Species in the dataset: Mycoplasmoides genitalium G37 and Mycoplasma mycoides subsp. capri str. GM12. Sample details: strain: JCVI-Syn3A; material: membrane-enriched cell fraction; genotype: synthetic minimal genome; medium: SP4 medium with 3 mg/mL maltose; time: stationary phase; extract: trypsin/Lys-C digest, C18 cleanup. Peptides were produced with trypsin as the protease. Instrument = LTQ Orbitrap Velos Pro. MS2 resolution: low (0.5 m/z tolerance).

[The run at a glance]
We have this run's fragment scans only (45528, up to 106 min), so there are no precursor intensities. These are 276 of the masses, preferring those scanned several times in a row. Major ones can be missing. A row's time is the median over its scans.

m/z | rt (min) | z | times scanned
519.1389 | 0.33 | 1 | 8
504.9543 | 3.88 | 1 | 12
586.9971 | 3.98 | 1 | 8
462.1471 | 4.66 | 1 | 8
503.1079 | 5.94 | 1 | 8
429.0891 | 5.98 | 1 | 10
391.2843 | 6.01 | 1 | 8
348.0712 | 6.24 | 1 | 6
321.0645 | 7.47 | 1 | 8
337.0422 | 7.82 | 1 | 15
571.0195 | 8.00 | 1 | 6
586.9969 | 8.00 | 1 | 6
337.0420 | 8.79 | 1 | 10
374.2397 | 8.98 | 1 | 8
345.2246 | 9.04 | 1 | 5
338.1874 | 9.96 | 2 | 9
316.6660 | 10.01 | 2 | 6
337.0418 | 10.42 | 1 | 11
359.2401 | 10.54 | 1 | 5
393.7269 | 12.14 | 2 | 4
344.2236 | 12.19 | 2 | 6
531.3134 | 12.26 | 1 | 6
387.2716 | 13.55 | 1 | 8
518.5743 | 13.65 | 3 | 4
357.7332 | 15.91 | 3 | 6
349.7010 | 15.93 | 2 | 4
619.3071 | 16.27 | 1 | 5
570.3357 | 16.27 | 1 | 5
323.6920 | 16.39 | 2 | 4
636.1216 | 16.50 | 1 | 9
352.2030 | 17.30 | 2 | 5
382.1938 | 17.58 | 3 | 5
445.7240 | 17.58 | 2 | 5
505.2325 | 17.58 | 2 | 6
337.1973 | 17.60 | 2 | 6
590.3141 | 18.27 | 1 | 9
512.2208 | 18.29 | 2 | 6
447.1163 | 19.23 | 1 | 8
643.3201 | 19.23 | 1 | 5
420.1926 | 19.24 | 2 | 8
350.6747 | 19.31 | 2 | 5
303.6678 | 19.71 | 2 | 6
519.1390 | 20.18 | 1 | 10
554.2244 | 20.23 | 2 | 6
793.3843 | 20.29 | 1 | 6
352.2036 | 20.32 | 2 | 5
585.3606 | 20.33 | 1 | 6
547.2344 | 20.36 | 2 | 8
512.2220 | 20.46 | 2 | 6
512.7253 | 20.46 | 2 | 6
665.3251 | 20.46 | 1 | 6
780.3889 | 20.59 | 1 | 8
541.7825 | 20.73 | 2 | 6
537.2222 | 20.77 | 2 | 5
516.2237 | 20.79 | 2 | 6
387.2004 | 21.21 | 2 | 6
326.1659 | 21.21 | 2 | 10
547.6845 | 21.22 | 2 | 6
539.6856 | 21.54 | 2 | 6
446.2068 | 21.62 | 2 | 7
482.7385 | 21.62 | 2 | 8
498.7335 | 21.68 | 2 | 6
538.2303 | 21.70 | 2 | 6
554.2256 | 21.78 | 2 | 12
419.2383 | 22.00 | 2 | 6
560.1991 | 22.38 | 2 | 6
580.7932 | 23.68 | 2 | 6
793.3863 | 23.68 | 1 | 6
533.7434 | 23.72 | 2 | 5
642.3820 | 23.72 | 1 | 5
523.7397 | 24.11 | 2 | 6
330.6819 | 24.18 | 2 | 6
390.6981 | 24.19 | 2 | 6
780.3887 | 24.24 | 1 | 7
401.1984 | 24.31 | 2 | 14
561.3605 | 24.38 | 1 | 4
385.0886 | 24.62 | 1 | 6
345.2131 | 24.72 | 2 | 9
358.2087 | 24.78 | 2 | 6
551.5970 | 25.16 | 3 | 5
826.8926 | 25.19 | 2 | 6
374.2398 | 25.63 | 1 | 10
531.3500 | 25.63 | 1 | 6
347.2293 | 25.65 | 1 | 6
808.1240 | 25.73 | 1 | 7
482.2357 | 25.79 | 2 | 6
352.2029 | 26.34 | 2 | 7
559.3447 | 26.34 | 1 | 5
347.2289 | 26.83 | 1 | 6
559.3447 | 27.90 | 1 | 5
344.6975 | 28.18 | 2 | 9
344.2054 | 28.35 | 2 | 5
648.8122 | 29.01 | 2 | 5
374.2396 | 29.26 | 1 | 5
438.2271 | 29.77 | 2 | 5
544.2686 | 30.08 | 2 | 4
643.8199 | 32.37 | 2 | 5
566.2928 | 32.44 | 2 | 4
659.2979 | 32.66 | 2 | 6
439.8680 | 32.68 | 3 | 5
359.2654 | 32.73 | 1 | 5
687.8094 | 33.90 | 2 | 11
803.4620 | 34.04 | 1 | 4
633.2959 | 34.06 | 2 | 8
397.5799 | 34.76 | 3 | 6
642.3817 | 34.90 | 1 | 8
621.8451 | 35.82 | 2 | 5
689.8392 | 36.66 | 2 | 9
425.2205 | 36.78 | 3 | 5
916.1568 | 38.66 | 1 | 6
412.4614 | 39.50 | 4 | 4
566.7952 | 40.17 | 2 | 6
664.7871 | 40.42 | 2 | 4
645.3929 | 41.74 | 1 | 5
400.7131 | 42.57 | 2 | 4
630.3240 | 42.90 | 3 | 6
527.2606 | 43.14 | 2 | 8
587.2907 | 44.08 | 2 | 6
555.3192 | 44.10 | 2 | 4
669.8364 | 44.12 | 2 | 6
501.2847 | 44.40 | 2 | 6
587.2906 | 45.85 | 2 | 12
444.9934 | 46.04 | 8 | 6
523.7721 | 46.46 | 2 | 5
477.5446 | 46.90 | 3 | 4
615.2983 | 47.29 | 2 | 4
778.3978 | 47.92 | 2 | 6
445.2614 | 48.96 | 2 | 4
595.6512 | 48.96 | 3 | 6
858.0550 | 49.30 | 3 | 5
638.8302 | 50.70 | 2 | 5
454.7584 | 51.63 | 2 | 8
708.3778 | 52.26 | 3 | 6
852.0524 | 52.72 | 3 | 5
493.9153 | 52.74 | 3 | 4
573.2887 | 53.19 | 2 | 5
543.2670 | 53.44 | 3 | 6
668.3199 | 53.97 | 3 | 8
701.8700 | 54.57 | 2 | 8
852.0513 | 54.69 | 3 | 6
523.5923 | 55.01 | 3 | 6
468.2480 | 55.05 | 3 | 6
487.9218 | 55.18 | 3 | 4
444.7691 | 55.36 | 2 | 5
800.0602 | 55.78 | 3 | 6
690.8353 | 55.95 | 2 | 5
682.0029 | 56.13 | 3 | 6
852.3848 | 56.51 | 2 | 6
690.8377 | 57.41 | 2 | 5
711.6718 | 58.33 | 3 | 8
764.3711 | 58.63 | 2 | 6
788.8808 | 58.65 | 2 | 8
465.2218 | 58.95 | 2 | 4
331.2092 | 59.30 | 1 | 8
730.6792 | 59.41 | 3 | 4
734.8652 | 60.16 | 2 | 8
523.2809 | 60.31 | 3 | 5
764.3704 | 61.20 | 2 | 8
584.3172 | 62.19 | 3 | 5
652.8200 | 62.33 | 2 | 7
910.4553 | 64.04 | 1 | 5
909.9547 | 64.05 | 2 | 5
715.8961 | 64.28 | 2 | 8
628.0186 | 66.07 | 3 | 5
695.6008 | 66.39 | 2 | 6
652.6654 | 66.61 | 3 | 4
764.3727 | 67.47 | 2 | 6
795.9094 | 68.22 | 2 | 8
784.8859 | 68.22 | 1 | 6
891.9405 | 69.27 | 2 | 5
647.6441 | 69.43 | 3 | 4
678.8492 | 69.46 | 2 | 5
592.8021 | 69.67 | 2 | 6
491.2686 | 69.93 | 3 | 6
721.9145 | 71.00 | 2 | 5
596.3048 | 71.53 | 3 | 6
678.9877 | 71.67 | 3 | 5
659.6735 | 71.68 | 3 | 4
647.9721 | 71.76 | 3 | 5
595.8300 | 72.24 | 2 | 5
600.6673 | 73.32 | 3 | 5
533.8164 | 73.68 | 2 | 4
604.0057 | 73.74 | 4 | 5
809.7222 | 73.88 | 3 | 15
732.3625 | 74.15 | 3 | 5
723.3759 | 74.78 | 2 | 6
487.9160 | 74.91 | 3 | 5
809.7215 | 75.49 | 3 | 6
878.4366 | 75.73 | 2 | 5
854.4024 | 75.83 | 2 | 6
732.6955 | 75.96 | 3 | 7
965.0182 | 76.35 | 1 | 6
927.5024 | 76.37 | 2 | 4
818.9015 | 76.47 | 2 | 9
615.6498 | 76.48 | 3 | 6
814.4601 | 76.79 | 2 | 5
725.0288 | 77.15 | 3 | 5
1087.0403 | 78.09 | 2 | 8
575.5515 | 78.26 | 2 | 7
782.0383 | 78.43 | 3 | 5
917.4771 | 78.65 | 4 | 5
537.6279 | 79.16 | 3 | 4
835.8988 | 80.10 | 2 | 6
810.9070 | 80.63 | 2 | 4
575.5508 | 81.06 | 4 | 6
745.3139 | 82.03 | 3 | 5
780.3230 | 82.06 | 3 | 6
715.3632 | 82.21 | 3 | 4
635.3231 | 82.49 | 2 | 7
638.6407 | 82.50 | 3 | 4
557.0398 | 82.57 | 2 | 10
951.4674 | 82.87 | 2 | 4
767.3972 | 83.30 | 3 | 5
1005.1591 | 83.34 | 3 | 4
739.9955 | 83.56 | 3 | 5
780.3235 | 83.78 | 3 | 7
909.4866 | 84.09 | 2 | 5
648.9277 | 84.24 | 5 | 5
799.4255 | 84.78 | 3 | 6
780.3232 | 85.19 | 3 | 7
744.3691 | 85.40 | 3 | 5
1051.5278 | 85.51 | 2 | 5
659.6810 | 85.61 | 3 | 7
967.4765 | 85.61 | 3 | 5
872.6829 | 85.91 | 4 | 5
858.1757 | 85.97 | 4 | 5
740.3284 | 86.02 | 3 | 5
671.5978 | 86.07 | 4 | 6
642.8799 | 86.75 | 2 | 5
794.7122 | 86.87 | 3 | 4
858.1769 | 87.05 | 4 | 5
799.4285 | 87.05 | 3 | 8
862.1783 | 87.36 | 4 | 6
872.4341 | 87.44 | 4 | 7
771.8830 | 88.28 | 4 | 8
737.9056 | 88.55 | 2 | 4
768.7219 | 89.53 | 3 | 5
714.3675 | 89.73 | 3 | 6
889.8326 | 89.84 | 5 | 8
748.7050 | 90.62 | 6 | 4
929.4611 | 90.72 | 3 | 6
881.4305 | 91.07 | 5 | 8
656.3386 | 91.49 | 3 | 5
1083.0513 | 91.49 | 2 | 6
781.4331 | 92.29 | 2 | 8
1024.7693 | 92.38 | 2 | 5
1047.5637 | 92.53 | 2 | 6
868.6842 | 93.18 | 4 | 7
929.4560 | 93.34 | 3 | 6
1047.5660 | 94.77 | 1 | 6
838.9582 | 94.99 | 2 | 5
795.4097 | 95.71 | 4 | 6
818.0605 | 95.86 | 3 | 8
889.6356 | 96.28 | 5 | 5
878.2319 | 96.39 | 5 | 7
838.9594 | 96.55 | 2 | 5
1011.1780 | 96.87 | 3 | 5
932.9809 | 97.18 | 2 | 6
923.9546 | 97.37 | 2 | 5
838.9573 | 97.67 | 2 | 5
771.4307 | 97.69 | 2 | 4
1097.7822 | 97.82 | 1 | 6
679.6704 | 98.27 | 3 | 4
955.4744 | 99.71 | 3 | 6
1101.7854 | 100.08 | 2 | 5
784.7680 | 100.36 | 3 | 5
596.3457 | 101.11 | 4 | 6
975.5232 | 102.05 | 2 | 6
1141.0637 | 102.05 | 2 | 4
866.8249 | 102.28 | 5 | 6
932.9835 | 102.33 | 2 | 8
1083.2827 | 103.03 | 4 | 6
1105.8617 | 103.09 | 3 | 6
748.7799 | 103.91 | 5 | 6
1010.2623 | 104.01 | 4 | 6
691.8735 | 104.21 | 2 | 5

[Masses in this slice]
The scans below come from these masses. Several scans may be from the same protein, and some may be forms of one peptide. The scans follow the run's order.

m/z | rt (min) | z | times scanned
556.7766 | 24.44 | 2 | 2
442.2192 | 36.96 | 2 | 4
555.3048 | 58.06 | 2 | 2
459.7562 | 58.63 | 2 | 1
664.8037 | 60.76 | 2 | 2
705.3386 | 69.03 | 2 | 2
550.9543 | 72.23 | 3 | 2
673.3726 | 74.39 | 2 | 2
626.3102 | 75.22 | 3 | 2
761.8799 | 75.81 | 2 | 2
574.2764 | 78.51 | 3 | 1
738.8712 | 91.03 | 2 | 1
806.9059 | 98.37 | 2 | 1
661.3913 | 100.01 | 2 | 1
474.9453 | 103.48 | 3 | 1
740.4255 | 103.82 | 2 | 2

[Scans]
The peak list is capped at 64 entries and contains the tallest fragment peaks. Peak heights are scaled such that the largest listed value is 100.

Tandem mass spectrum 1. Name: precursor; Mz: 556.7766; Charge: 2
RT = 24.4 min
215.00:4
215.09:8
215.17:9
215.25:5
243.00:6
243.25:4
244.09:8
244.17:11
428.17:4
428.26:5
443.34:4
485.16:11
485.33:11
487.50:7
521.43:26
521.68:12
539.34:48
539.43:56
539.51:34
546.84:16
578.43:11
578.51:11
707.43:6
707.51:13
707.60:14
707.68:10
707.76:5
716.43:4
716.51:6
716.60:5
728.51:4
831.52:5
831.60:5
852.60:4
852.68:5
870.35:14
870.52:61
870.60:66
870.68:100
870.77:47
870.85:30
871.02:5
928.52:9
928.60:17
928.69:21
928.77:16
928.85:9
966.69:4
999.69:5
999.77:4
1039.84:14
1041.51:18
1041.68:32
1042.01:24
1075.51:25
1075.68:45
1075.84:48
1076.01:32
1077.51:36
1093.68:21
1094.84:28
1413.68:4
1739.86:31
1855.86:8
Candidate peptides:
1) LEYETDSKK | 60%
From: DNA-directed RNA polymerase subunit beta (rpoB, Q6MRX6, Mycoplasma mycoides), if the peptide is right
Peak assignments: 215.17 = a2 | 243.25 = b2 | 578.43 = y5 | 707.60 = y6 | 852.68 = y7-H2O | 870.68 = y7 | 966.69 = b8 | 999.69 = y8

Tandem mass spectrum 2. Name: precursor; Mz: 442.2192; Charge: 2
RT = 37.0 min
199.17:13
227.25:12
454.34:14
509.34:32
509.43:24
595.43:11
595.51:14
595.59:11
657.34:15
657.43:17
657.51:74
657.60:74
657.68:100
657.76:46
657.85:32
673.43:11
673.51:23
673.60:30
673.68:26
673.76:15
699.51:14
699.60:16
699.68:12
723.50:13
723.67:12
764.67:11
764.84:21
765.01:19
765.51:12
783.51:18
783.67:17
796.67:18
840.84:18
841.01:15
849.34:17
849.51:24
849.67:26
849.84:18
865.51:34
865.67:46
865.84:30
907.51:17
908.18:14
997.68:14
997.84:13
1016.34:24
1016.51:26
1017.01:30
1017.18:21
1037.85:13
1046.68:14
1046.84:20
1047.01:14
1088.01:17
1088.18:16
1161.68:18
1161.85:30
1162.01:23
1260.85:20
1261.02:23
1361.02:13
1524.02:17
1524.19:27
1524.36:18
Candidate peptides:
1) SPGAYFNK | 90%
From: DNA-directed RNA polymerase subunit beta (rpoB, Q6MRX6, Mycoplasma mycoides)
Peak assignments: 699.51 = y6

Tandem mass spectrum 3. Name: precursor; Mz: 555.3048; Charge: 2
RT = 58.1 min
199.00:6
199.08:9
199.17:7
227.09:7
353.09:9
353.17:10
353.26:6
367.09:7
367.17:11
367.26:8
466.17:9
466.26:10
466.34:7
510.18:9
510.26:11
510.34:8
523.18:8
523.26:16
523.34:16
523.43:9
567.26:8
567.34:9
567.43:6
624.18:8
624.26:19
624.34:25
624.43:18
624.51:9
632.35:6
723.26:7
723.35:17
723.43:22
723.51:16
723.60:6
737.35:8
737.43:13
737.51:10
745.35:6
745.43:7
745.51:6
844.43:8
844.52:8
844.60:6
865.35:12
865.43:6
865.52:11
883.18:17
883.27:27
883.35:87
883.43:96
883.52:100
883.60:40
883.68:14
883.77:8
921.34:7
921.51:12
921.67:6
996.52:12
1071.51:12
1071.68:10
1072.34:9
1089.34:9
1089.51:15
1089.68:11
Candidate peptides:
1) LIC(cam)NVSIYK | 60%
From: DNA-directed RNA polymerase subunit beta (rpoB, Q6MRX6, Mycoplasma mycoides), if the peptide is right
Peak assignments: 199.08 = a2 | 227.09 = b2 | 353.26 = y6-H2O++ | 510.26 = y4 | 723.43 = y6 | 865.35 = y7-H2O | 883.52 = y7 | 996.52 = y8

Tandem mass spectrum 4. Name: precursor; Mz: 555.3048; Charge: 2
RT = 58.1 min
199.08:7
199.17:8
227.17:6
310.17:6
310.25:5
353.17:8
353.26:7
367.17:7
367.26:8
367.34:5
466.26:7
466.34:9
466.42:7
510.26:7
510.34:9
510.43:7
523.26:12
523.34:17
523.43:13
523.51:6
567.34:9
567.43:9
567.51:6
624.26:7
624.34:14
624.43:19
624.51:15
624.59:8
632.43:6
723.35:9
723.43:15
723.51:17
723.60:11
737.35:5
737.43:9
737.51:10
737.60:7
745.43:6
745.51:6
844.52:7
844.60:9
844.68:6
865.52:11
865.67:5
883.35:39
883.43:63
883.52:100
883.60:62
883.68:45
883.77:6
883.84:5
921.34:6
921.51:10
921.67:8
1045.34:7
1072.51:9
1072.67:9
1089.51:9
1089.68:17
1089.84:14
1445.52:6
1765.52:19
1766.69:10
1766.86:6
Candidate peptides:
1) LIC(cam)NVSIYK | 55%
From: DNA-directed RNA polymerase subunit beta (rpoB, Q6MRX6, Mycoplasma mycoides), if the peptide is right
Peak assignments: 199.17 = a2 | 227.17 = b2 | 310.17 = y2 | 353.26 = y6-H2O++ | 510.34 = y4 | 723.51 = y6 | 865.52 = y7-H2O | 883.52 = y7

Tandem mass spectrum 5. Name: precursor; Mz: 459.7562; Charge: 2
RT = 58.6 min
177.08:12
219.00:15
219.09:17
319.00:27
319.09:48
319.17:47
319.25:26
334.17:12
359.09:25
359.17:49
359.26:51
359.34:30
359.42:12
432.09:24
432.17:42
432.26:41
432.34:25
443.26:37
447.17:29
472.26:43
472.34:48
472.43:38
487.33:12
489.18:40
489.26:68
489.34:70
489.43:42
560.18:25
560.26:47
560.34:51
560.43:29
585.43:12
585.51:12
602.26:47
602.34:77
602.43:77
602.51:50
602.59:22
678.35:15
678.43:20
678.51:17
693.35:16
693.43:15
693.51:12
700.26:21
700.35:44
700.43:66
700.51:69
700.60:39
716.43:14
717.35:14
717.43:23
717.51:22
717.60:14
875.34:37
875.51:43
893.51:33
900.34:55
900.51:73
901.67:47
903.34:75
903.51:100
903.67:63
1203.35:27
Candidate peptides:
1) FADIIPSR | 70%
From: DNA-directed RNA polymerase subunit beta (rpoB, Q6MRX6, Mycoplasma mycoides), if the peptide is right
Peak assignments: 219.09 = b2 | 334.17 = b3 | 359.26 = y3 | 447.17 = b4 | 472.34 = y4 | 560.34 = b5 | 585.43 = y5 | 700.51 = y6 | 716.43 = a7

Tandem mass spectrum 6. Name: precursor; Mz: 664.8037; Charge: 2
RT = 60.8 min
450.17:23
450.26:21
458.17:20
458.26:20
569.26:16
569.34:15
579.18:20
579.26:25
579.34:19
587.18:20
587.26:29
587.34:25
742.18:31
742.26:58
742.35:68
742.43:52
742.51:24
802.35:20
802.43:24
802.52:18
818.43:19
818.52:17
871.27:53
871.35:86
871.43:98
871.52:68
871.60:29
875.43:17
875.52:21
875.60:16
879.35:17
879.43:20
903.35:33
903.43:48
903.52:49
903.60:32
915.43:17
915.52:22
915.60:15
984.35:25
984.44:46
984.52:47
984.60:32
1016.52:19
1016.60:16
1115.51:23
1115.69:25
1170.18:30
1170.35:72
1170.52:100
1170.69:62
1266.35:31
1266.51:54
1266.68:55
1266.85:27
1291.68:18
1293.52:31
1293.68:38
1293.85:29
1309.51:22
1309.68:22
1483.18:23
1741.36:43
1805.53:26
Candidate peptides:
1) GTWLEYETDSK | 90%
From: DNA-directed RNA polymerase subunit beta (rpoB, Q6MRX6, Mycoplasma mycoides)
Peak assignments: 450.17 = y4 | 458.17 = b4 | 569.26 = b5-H2O | 579.26 = y5 | 587.26 = b5 | 742.35 = y6 | 871.43 = y7 | 879.43 = b7 | 984.52 = y8 | 1170.52 = y9

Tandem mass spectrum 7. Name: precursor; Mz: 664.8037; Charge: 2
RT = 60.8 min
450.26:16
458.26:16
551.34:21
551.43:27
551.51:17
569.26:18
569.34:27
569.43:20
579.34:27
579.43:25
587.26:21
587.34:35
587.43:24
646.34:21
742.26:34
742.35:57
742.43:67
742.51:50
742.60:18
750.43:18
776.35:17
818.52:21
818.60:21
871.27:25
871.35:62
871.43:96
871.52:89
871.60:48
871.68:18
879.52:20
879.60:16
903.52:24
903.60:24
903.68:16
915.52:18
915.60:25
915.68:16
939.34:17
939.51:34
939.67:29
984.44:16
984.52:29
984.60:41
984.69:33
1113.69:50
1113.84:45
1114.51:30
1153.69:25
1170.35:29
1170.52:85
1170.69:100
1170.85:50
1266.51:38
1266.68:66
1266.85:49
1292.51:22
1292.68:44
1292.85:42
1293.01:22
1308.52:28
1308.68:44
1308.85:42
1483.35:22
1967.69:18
The same precursor as scan 6 and at about the same time. Recurring here: scan 6's b5, b7, y4, y5, y6, y7, y8 and y9.
Candidate peptides:
1) GTWLEYETDSK | 90%
From: DNA-directed RNA polymerase subunit beta (rpoB, Q6MRX6, Mycoplasma mycoides)
Peak assignments: 450.26 = y4 | 458.26 = b4 | 569.34 = b5-H2O | 579.34 = y5 | 587.34 = b5 | 742.43 = y6 | 750.43 = b6 | 871.43 = y7 | 879.52 = b7 | 984.60 = y8 | 1153.69 = y9-NH3 | 1170.69 = y9

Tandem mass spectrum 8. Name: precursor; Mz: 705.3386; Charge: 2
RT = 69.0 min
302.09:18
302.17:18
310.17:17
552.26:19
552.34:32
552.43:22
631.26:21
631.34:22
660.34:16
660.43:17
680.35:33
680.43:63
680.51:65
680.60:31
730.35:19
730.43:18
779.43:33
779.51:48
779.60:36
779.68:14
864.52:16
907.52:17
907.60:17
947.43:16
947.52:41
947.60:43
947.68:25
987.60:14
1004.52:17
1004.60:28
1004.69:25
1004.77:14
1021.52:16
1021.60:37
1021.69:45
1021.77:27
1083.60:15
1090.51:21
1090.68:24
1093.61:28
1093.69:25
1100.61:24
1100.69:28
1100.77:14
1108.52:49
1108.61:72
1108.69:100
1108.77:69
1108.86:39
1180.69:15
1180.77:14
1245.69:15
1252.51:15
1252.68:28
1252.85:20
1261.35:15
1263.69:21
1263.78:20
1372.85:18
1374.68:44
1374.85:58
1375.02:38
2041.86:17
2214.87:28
Candidate peptides:
1) DWSNQVQEIYK | 99%
From: DNA-directed RNA polymerase subunit beta (rpoB, Q6MRX6, Mycoplasma mycoides)
Peak assignments: 302.09 = b2 | 310.17 = y2 | 552.34 = y4 | 631.34 = b5 | 680.51 = y5 | 730.35 = b6 | 779.51 = y6 | 907.52 = y7 | 987.60 = b8 | 1004.60 = y8-NH3 | 1021.69 = y8 | 1083.60 = b9-NH3 | 1090.68 = y9-H2O | 1100.69 = b9 | 1108.69 = y9 | 1245.69 = b10-H2O | 1263.69 = b10

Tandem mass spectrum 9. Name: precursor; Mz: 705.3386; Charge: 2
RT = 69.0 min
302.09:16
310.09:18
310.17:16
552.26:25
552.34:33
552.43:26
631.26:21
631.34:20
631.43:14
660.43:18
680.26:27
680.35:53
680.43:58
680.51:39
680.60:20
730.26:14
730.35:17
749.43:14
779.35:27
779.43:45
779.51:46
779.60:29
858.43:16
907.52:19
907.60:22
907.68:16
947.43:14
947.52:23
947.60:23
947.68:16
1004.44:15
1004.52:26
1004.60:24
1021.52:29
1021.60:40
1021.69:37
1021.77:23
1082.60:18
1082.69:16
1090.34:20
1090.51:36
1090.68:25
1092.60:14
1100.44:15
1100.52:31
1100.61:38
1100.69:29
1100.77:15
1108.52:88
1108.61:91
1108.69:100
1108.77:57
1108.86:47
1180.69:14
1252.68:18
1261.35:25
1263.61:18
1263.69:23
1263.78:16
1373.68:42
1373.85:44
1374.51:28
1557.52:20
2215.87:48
The same precursor as scan 8 and at about the same time. Shared peaks include scan 8's b10, y2, y4, y5, y6, y7, y8 and y9.
Candidate peptides:
1) DWSNQVQEIYK | 99%
From: DNA-directed RNA polymerase subunit beta (rpoB, Q6MRX6, Mycoplasma mycoides)
Peak assignments: 302.09 = b2 | 310.09 = y2 | 552.34 = y4 | 631.26 = b5 | 680.43 = y5 | 730.35 = b6 | 779.51 = y6 | 858.43 = b7 | 907.60 = y7 | 1004.52 = y8-NH3 | 1021.60 = y8 | 1082.60 = b9-H2O | 1090.68 = y9-H2O | 1100.61 = b9 | 1108.69 = y9 | 1263.69 = b10

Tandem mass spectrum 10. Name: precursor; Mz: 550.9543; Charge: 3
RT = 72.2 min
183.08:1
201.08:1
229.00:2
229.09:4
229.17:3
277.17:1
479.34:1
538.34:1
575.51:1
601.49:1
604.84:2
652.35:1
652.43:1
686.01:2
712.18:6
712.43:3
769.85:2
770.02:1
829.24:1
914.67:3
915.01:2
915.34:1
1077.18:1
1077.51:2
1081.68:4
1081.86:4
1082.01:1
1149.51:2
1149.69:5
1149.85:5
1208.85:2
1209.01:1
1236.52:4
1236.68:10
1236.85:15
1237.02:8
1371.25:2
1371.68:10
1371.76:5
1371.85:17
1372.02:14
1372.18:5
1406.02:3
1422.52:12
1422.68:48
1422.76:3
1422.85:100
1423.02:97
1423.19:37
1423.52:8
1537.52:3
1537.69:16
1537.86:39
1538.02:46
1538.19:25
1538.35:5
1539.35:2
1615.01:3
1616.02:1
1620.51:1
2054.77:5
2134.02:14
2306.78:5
Candidate peptides:
1) IDWSNQVQEIYKK | 90%
From: DNA-directed RNA polymerase subunit beta (rpoB, Q6MRX6, Mycoplasma mycoides)
Peak assignments: 229.09 = b2 | 712.18 = y11++ | 1149.85 = y9 | 1236.85 = y10 | 1422.85 = y11 | 1538.02 = y12

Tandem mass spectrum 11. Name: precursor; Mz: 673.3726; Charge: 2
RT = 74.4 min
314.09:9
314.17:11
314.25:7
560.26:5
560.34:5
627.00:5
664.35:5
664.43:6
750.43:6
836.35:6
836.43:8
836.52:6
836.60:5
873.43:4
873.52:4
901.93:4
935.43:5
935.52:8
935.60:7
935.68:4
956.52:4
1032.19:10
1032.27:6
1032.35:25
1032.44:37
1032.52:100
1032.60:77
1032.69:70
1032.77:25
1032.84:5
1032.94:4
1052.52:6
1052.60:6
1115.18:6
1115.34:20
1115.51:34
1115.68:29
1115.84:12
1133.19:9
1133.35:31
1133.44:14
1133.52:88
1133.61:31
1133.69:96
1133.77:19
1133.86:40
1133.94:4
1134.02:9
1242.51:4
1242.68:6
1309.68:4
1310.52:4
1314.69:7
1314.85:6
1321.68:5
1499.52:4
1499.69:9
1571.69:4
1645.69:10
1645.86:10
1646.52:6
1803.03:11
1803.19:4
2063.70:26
Candidate peptides:
1) VITPVFEGLNEK | 99%
From: a variant or close relative of DNA-directed RNA polymerase subunit beta (rpoB, Q6MRX6, Mycoplasma mycoides)
Peak assignments: 314.17 = b3 | 560.34 = y5 | 664.43 = prec-H2O++ | 836.43 = y7 | 935.52 = y8 | 956.52 = b9 | 1032.52 = y9 | 1052.60 = b10-H2O | 1115.68 = y10-H2O | 1133.69 = y10

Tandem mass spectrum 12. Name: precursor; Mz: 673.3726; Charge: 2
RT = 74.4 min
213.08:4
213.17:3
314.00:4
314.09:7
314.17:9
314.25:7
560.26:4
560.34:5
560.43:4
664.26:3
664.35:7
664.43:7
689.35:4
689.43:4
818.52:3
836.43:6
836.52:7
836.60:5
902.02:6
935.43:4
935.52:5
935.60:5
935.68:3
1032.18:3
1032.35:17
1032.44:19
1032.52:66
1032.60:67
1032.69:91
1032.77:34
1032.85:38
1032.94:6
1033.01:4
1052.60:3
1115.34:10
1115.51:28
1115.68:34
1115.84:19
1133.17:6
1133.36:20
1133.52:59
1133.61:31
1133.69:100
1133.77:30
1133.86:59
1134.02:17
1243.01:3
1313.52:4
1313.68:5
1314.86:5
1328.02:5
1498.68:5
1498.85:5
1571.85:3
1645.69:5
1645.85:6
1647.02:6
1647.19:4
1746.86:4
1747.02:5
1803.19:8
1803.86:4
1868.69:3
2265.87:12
Same precursor as scan 11 and at about the same time. The peaks in common include scan 11's b3, y5, y7, y8, y9 and y10.
Candidate peptides:
1) VITPVFEGLNEK | 90%
From: a variant or close relative of DNA-directed RNA polymerase subunit beta (rpoB, Q6MRX6, Mycoplasma mycoides)
Peak assignments: 213.08 = b2 | 314.17 = b3 | 560.34 = y5 | 664.35 = prec-H2O++ | 689.35 = y6 | 818.52 = y7-H2O | 836.52 = y7 | 935.52 = y8 | 1032.69 = y9 | 1052.60 = b10-H2O | 1115.51 = y10-H2O | 1133.69 = y10

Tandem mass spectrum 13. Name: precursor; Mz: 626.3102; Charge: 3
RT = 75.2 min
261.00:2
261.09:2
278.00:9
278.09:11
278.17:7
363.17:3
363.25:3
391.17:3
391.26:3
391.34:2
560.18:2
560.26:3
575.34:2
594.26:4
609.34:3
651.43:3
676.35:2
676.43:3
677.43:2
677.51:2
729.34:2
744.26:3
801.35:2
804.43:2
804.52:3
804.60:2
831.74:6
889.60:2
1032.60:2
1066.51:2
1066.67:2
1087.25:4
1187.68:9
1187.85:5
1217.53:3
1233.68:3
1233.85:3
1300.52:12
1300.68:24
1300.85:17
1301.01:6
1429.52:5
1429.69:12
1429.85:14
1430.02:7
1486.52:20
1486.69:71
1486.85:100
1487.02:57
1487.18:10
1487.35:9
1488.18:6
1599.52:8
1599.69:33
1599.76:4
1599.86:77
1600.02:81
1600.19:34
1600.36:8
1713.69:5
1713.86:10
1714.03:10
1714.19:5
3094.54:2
Candidate peptides:
1) YNIGEIDDIDNLGNRR | 90%
From: DNA-directed RNA polymerase subunit beta (rpoB, Q6MRX6, Mycoplasma mycoides)
Peak assignments: 261.09 = b2-NH3 | 278.09 = b2 | 363.17 = a3 | 391.26 = b3 | 560.26 = b5-NH3 | 594.26 = y10++ | 729.34 = y6 | 744.26 = y13++ | 1187.68 = y10 | 1300.68 = y11 | 1429.85 = y12 | 1486.85 = y13 | 1600.02 = y14 | 1714.03 = y15

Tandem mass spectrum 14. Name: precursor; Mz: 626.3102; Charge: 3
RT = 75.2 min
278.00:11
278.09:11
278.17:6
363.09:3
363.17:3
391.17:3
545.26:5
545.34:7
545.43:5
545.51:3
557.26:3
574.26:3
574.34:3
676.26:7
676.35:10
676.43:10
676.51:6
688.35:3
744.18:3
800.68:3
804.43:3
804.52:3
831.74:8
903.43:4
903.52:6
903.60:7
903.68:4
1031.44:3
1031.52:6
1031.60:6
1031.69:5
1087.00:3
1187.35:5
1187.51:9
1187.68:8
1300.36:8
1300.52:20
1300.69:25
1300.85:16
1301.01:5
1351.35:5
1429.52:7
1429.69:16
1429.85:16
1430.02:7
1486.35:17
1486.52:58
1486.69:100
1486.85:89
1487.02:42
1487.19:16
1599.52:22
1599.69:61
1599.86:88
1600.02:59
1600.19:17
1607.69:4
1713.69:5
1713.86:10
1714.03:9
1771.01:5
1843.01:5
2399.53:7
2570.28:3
The same precursor as scan 13 and at about the same time. Shared peaks include scan 13's b3, y10, y11, y12, y13, y13++, y14 and y15.
Candidate peptides:
1) YNIGEIDDIDNLGNRR | 90%
From: DNA-directed RNA polymerase subunit beta (rpoB, Q6MRX6, Mycoplasma mycoides)
Peak assignments: 278.00 = b2 | 363.17 = a3 | 391.17 = b3 | 688.35 = b12++ | 744.18 = y13++ | 800.68 = y14++ | 903.52 = b8-NH3 | 1187.51 = y10 | 1300.69 = y11 | 1429.85 = y12 | 1486.69 = y13 | 1599.86 = y14 | 1713.86 = y15

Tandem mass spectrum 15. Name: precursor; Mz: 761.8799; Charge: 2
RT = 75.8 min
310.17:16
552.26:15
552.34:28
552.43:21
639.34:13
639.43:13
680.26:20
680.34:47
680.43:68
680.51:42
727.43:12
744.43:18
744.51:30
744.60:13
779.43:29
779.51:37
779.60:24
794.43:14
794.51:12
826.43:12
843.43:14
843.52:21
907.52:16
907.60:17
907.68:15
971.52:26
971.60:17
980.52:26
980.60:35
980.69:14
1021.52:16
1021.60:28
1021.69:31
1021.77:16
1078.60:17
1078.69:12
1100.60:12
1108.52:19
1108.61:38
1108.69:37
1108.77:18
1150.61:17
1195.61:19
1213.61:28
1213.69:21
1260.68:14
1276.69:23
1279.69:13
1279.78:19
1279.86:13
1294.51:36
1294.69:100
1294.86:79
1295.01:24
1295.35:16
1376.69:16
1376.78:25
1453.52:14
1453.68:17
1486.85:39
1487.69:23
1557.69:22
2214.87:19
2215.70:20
Against scan 8, this peptide measures about 113.08 Da heavier. Shared peaks include scan 8's y2, y4, y5, y6, y7, y8 and y9. Shifted by that mass: scan 8's b5 to 744.51 (b6 here), b6 to 843.52 (b7 here), b8 to 1100.60 (b9 here), b9 to 1213.61 (b10 here), b10 to 1376.78 (b11 here).
Candidate peptides:
1) IDWSNQVQEIYK | 99%
From: DNA-directed RNA polymerase subunit beta (rpoB, Q6MRX6, Mycoplasma mycoides)
Peak assignments: 310.17 = y2 | 552.34 = y4 | 680.43 = y5 | 727.43 = b6-NH3 | 744.51 = b6 | 779.51 = y6 | 826.43 = b7-NH3 | 843.52 = b7 | 907.60 = y7 | 971.52 = b8 | 1021.69 = y8 | 1100.60 = b9 | 1108.61 = y9 | 1195.61 = b10-H2O | 1213.61 = b10 | 1276.69 = y10-H2O | 1294.69 = y10 | 1376.78 = b11

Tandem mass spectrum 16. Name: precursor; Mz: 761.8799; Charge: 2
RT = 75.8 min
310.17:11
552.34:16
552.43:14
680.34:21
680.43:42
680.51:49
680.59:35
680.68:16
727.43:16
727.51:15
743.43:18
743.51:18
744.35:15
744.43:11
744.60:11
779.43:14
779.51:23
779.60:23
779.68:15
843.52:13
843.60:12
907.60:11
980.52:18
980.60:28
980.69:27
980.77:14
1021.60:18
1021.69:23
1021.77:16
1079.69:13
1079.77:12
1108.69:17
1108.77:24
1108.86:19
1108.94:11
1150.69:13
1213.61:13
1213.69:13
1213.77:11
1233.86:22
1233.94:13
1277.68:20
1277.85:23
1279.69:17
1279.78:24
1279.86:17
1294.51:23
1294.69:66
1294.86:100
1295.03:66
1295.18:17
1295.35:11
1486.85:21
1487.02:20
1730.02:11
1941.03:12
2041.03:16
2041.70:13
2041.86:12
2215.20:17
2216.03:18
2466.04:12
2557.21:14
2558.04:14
Same precursor as scan 15 and at about the same time. Shared peaks include that scan's y2, y4, y5, y6, y7, y8, y9 and y10.
Candidate peptides:
1) IDWSNQVQEIYK | 90%
From: DNA-directed RNA polymerase subunit beta (rpoB, Q6MRX6, Mycoplasma mycoides)
Peak assignments: 310.17 = y2 | 552.34 = y4 | 680.51 = y5 | 727.43 = b6-NH3 | 779.51 = y6 | 843.52 = b7 | 907.60 = y7 | 1021.69 = y8 | 1108.77 = y9 | 1213.69 = b10 | 1277.85 = y10-NH3 | 1294.86 = y10

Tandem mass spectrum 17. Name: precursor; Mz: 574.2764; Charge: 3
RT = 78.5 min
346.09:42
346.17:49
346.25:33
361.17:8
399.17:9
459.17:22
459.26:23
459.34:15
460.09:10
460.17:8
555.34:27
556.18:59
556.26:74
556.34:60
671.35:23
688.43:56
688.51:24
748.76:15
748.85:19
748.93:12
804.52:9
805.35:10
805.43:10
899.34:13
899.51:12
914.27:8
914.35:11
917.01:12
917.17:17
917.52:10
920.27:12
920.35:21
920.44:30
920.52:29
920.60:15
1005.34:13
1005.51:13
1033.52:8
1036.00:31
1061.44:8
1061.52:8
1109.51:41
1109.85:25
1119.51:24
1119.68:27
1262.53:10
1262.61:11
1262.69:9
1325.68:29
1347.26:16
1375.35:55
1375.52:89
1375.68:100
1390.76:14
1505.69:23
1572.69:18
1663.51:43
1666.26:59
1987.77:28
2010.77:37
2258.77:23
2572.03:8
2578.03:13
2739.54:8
Candidate peptides:
1) YNIGEIDDIDNLGNR | 90%
From: DNA-directed RNA polymerase subunit beta (rpoB, Q6MRX6, Mycoplasma mycoides)
Peak assignments: 346.17 = y3 | 459.26 = y4 | 555.34 = y5-H2O | 556.26 = y5-NH3 | 671.35 = y6-NH3 | 688.43 = y6 or b12++ | 805.43 = b7 | 899.51 = y8-NH3 | 920.44 = b8 | 1033.52 = b9 | 1262.61 = b11 | 1375.68 = b12

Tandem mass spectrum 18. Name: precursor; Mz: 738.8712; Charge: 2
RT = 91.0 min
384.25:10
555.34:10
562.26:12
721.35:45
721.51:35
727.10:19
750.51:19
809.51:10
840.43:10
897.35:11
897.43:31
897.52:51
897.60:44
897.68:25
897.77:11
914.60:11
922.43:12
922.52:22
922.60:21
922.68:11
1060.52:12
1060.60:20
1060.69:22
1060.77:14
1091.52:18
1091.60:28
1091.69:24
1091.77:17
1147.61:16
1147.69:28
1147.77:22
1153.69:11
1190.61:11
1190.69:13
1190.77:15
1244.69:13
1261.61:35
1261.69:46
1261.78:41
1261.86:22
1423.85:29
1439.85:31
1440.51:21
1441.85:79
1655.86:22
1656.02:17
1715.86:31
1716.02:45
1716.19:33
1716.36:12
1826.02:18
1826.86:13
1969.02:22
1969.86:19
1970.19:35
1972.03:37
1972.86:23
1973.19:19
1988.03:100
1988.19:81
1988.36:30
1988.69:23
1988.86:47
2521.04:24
Candidate peptides:
1) SQNSYFFELTIK | 85%
From: DNA-directed RNA polymerase subunit beta (rpoB, Q6MRX6, Mycoplasma mycoides)
Peak assignments: 562.26 = b5-H2O | 750.51 = y6 | 897.52 = y7 | 1060.69 = y8 | 1147.69 = y9 | 1244.69 = y10-NH3 | 1261.69 = y10

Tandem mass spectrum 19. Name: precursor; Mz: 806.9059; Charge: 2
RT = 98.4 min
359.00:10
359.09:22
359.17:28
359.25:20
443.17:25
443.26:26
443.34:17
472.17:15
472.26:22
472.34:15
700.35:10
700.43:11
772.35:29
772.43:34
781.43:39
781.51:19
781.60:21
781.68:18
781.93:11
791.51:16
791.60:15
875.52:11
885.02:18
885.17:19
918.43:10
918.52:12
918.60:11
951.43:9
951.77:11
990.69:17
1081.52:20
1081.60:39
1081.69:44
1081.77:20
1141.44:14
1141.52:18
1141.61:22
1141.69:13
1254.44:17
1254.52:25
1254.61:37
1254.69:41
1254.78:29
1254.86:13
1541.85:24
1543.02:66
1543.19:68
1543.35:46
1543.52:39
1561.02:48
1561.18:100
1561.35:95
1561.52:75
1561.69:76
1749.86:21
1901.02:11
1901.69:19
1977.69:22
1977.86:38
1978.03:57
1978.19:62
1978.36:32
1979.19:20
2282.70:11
Candidate peptides:
1) TGEMIYFADIIPSR | 90%
From: DNA-directed RNA polymerase subunit beta (rpoB, Q6MRX6, Mycoplasma mycoides)
Peak assignments: 359.17 = y3 | 472.26 = y4 | 700.43 = y6 | 918.52 = y8 | 1081.69 = y9 | 1141.61 = b10 | 1254.69 = b11

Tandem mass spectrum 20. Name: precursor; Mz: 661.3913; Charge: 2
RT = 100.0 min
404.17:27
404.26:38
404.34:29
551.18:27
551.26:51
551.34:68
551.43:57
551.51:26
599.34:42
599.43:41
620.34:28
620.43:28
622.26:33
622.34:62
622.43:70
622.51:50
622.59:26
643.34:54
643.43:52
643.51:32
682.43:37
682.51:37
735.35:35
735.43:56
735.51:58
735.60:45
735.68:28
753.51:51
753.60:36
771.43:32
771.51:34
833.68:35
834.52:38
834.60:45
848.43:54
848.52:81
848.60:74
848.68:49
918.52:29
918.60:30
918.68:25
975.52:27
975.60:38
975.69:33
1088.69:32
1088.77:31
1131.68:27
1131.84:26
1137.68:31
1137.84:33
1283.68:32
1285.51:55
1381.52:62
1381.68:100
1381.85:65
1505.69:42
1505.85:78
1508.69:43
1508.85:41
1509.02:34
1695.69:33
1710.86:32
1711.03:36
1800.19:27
Candidate peptides:
1) TATSLLLAFGISK | 90%
From: DNA-directed RNA polymerase subunit beta (rpoB, Q6MRX6, Mycoplasma mycoides)
Peak assignments: 404.26 = y4 | 551.34 = y5 | 622.43 = y6 | 682.51 = b7-H2O | 735.51 = y7 | 771.51 = b8 | 848.52 = y8 | 918.60 = b9 | 975.60 = b10 | 1088.69 = b11 | 1131.68 = y11-H2O

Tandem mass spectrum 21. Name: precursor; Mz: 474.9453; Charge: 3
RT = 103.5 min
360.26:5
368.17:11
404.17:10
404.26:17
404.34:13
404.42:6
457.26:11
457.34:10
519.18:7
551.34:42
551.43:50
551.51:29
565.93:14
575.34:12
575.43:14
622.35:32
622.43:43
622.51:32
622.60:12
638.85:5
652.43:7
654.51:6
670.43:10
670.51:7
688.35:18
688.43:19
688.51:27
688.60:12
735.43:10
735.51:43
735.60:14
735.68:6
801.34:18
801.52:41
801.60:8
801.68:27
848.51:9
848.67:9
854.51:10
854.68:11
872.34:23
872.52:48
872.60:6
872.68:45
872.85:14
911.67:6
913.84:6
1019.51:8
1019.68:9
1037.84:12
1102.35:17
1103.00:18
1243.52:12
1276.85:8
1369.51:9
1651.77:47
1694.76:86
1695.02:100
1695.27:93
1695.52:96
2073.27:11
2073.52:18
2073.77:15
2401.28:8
Compared with scan 20, this peptide measures about 101.05 Da heavier. Recurring here: scan 20's y4, y5, y6, y7 and y8. Moved by the same mass: scan 20's b8 to 872.52 (b9 here), b9 to 1019.68 (b10 here).
Candidate peptides:
1) TTATSLLLAFGISK | 90%
From: DNA-directed RNA polymerase subunit beta (rpoB, Q6MRX6, Mycoplasma mycoides)
Peak assignments: 368.17 = y7++ | 404.26 = y4 | 551.43 = y5 | 575.34 = b6 or y11++ | 622.43 = y6 | 638.85 = b13++ | 652.43 = y13-H2O++ | 670.43 = b7-H2O | 688.51 = b7 | 735.51 = y7 | 801.52 = b8 | 848.51 = y8 | 854.68 = b9-H2O | 872.52 = b9 | 1019.68 = b10 | 1276.85 = b13

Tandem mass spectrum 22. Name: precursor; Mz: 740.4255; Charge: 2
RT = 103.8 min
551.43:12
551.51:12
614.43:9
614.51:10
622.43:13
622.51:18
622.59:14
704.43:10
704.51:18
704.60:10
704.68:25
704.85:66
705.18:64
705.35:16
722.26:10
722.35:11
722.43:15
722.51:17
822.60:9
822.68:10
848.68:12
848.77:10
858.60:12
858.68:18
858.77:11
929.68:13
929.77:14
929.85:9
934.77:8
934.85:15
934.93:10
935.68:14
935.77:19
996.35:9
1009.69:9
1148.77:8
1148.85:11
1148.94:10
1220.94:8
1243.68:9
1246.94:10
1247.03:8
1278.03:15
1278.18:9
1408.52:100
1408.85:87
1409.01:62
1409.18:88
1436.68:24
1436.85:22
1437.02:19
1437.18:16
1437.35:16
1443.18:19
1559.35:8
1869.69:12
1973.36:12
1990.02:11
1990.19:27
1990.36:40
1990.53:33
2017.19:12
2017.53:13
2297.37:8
Candidate peptides:
1) (cam)-TTATSLLLAFGISK | 40%
From: DNA-directed RNA polymerase subunit beta (rpoB, Q6MRX6, Mycoplasma mycoides), if the peptide is right
Peak assignments: 551.51 = y5 | 614.51 = b6-H2O | 622.51 = y6 | 848.68 = y8 | 858.68 = b8 | 929.77 = b9 | 1220.94 = y12 | 1246.94 = b12

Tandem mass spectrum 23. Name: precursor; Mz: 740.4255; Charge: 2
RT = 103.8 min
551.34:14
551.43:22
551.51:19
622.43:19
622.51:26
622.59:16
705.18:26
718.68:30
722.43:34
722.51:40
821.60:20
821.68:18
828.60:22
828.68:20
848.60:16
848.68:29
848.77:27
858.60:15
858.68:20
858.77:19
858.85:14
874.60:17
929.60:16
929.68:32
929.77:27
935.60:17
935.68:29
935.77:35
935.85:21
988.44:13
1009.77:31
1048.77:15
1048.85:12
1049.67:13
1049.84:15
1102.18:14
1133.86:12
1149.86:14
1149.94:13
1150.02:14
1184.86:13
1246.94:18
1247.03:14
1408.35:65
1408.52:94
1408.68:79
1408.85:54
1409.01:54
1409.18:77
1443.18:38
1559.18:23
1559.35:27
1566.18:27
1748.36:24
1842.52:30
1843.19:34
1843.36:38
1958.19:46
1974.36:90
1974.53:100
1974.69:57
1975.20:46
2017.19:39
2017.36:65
Candidate peptides:
1) (cam)-TTATSLLLAFGISK | 40%
From: DNA-directed RNA polymerase subunit beta (rpoB, Q6MRX6, Mycoplasma mycoides), if the peptide is right
Peak assignments: 551.43 = y5 | 622.51 = y6 | 848.68 = y8 | 858.68 = b8 | 929.68 = b9 | 1048.77 = y10 | 1133.86 = b11 | 1149.86 = y11 | 1246.94 = b12

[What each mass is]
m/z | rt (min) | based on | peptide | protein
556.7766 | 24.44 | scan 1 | LEYETDSKK (uncertain) | rpoB, if the peptide is right
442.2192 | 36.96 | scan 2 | SPGAYFNK | rpoB
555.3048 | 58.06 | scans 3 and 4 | LIC(cam)NVSIYK (uncertain) | rpoB, if the peptide is right
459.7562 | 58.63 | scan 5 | FADIIPSR (uncertain) | rpoB, if the peptide is right
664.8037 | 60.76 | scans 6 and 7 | GTWLEYETDSK | rpoB
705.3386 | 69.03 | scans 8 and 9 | DWSNQVQEIYK | rpoB
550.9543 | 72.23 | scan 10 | IDWSNQVQEIYKK | rpoB
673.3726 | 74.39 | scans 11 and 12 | VITPVFEGLNEK | a variant or close relative of rpoB
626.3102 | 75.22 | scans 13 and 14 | YNIGEIDDIDNLGNRR | rpoB
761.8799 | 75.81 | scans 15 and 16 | IDWSNQVQEIYK | rpoB
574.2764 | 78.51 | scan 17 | YNIGEIDDIDNLGNR | rpoB
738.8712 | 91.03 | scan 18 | SQNSYFFELTIK | rpoB
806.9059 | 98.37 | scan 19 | TGEMIYFADIIPSR | rpoB
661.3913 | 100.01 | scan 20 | TATSLLLAFGISK | rpoB
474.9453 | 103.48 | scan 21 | TTATSLLLAFGISK | rpoB
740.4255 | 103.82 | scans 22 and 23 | (cam)-TTATSLLLAFGISK (only a guess) | rpoB, if the peptide is right

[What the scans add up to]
- Scans 2, 6, 7, 8, 9, 10, 11, 12, 13, 14, 15, 16, 17, 18, 19, 20 and 21: 12 peptides of DNA-directed RNA polymerase subunit beta (rpoB, Q6MRX6, Mycoplasma mycoides) or of its close relatives. Scans 1, 3, 4, 5, 22 and 23 may belong here too.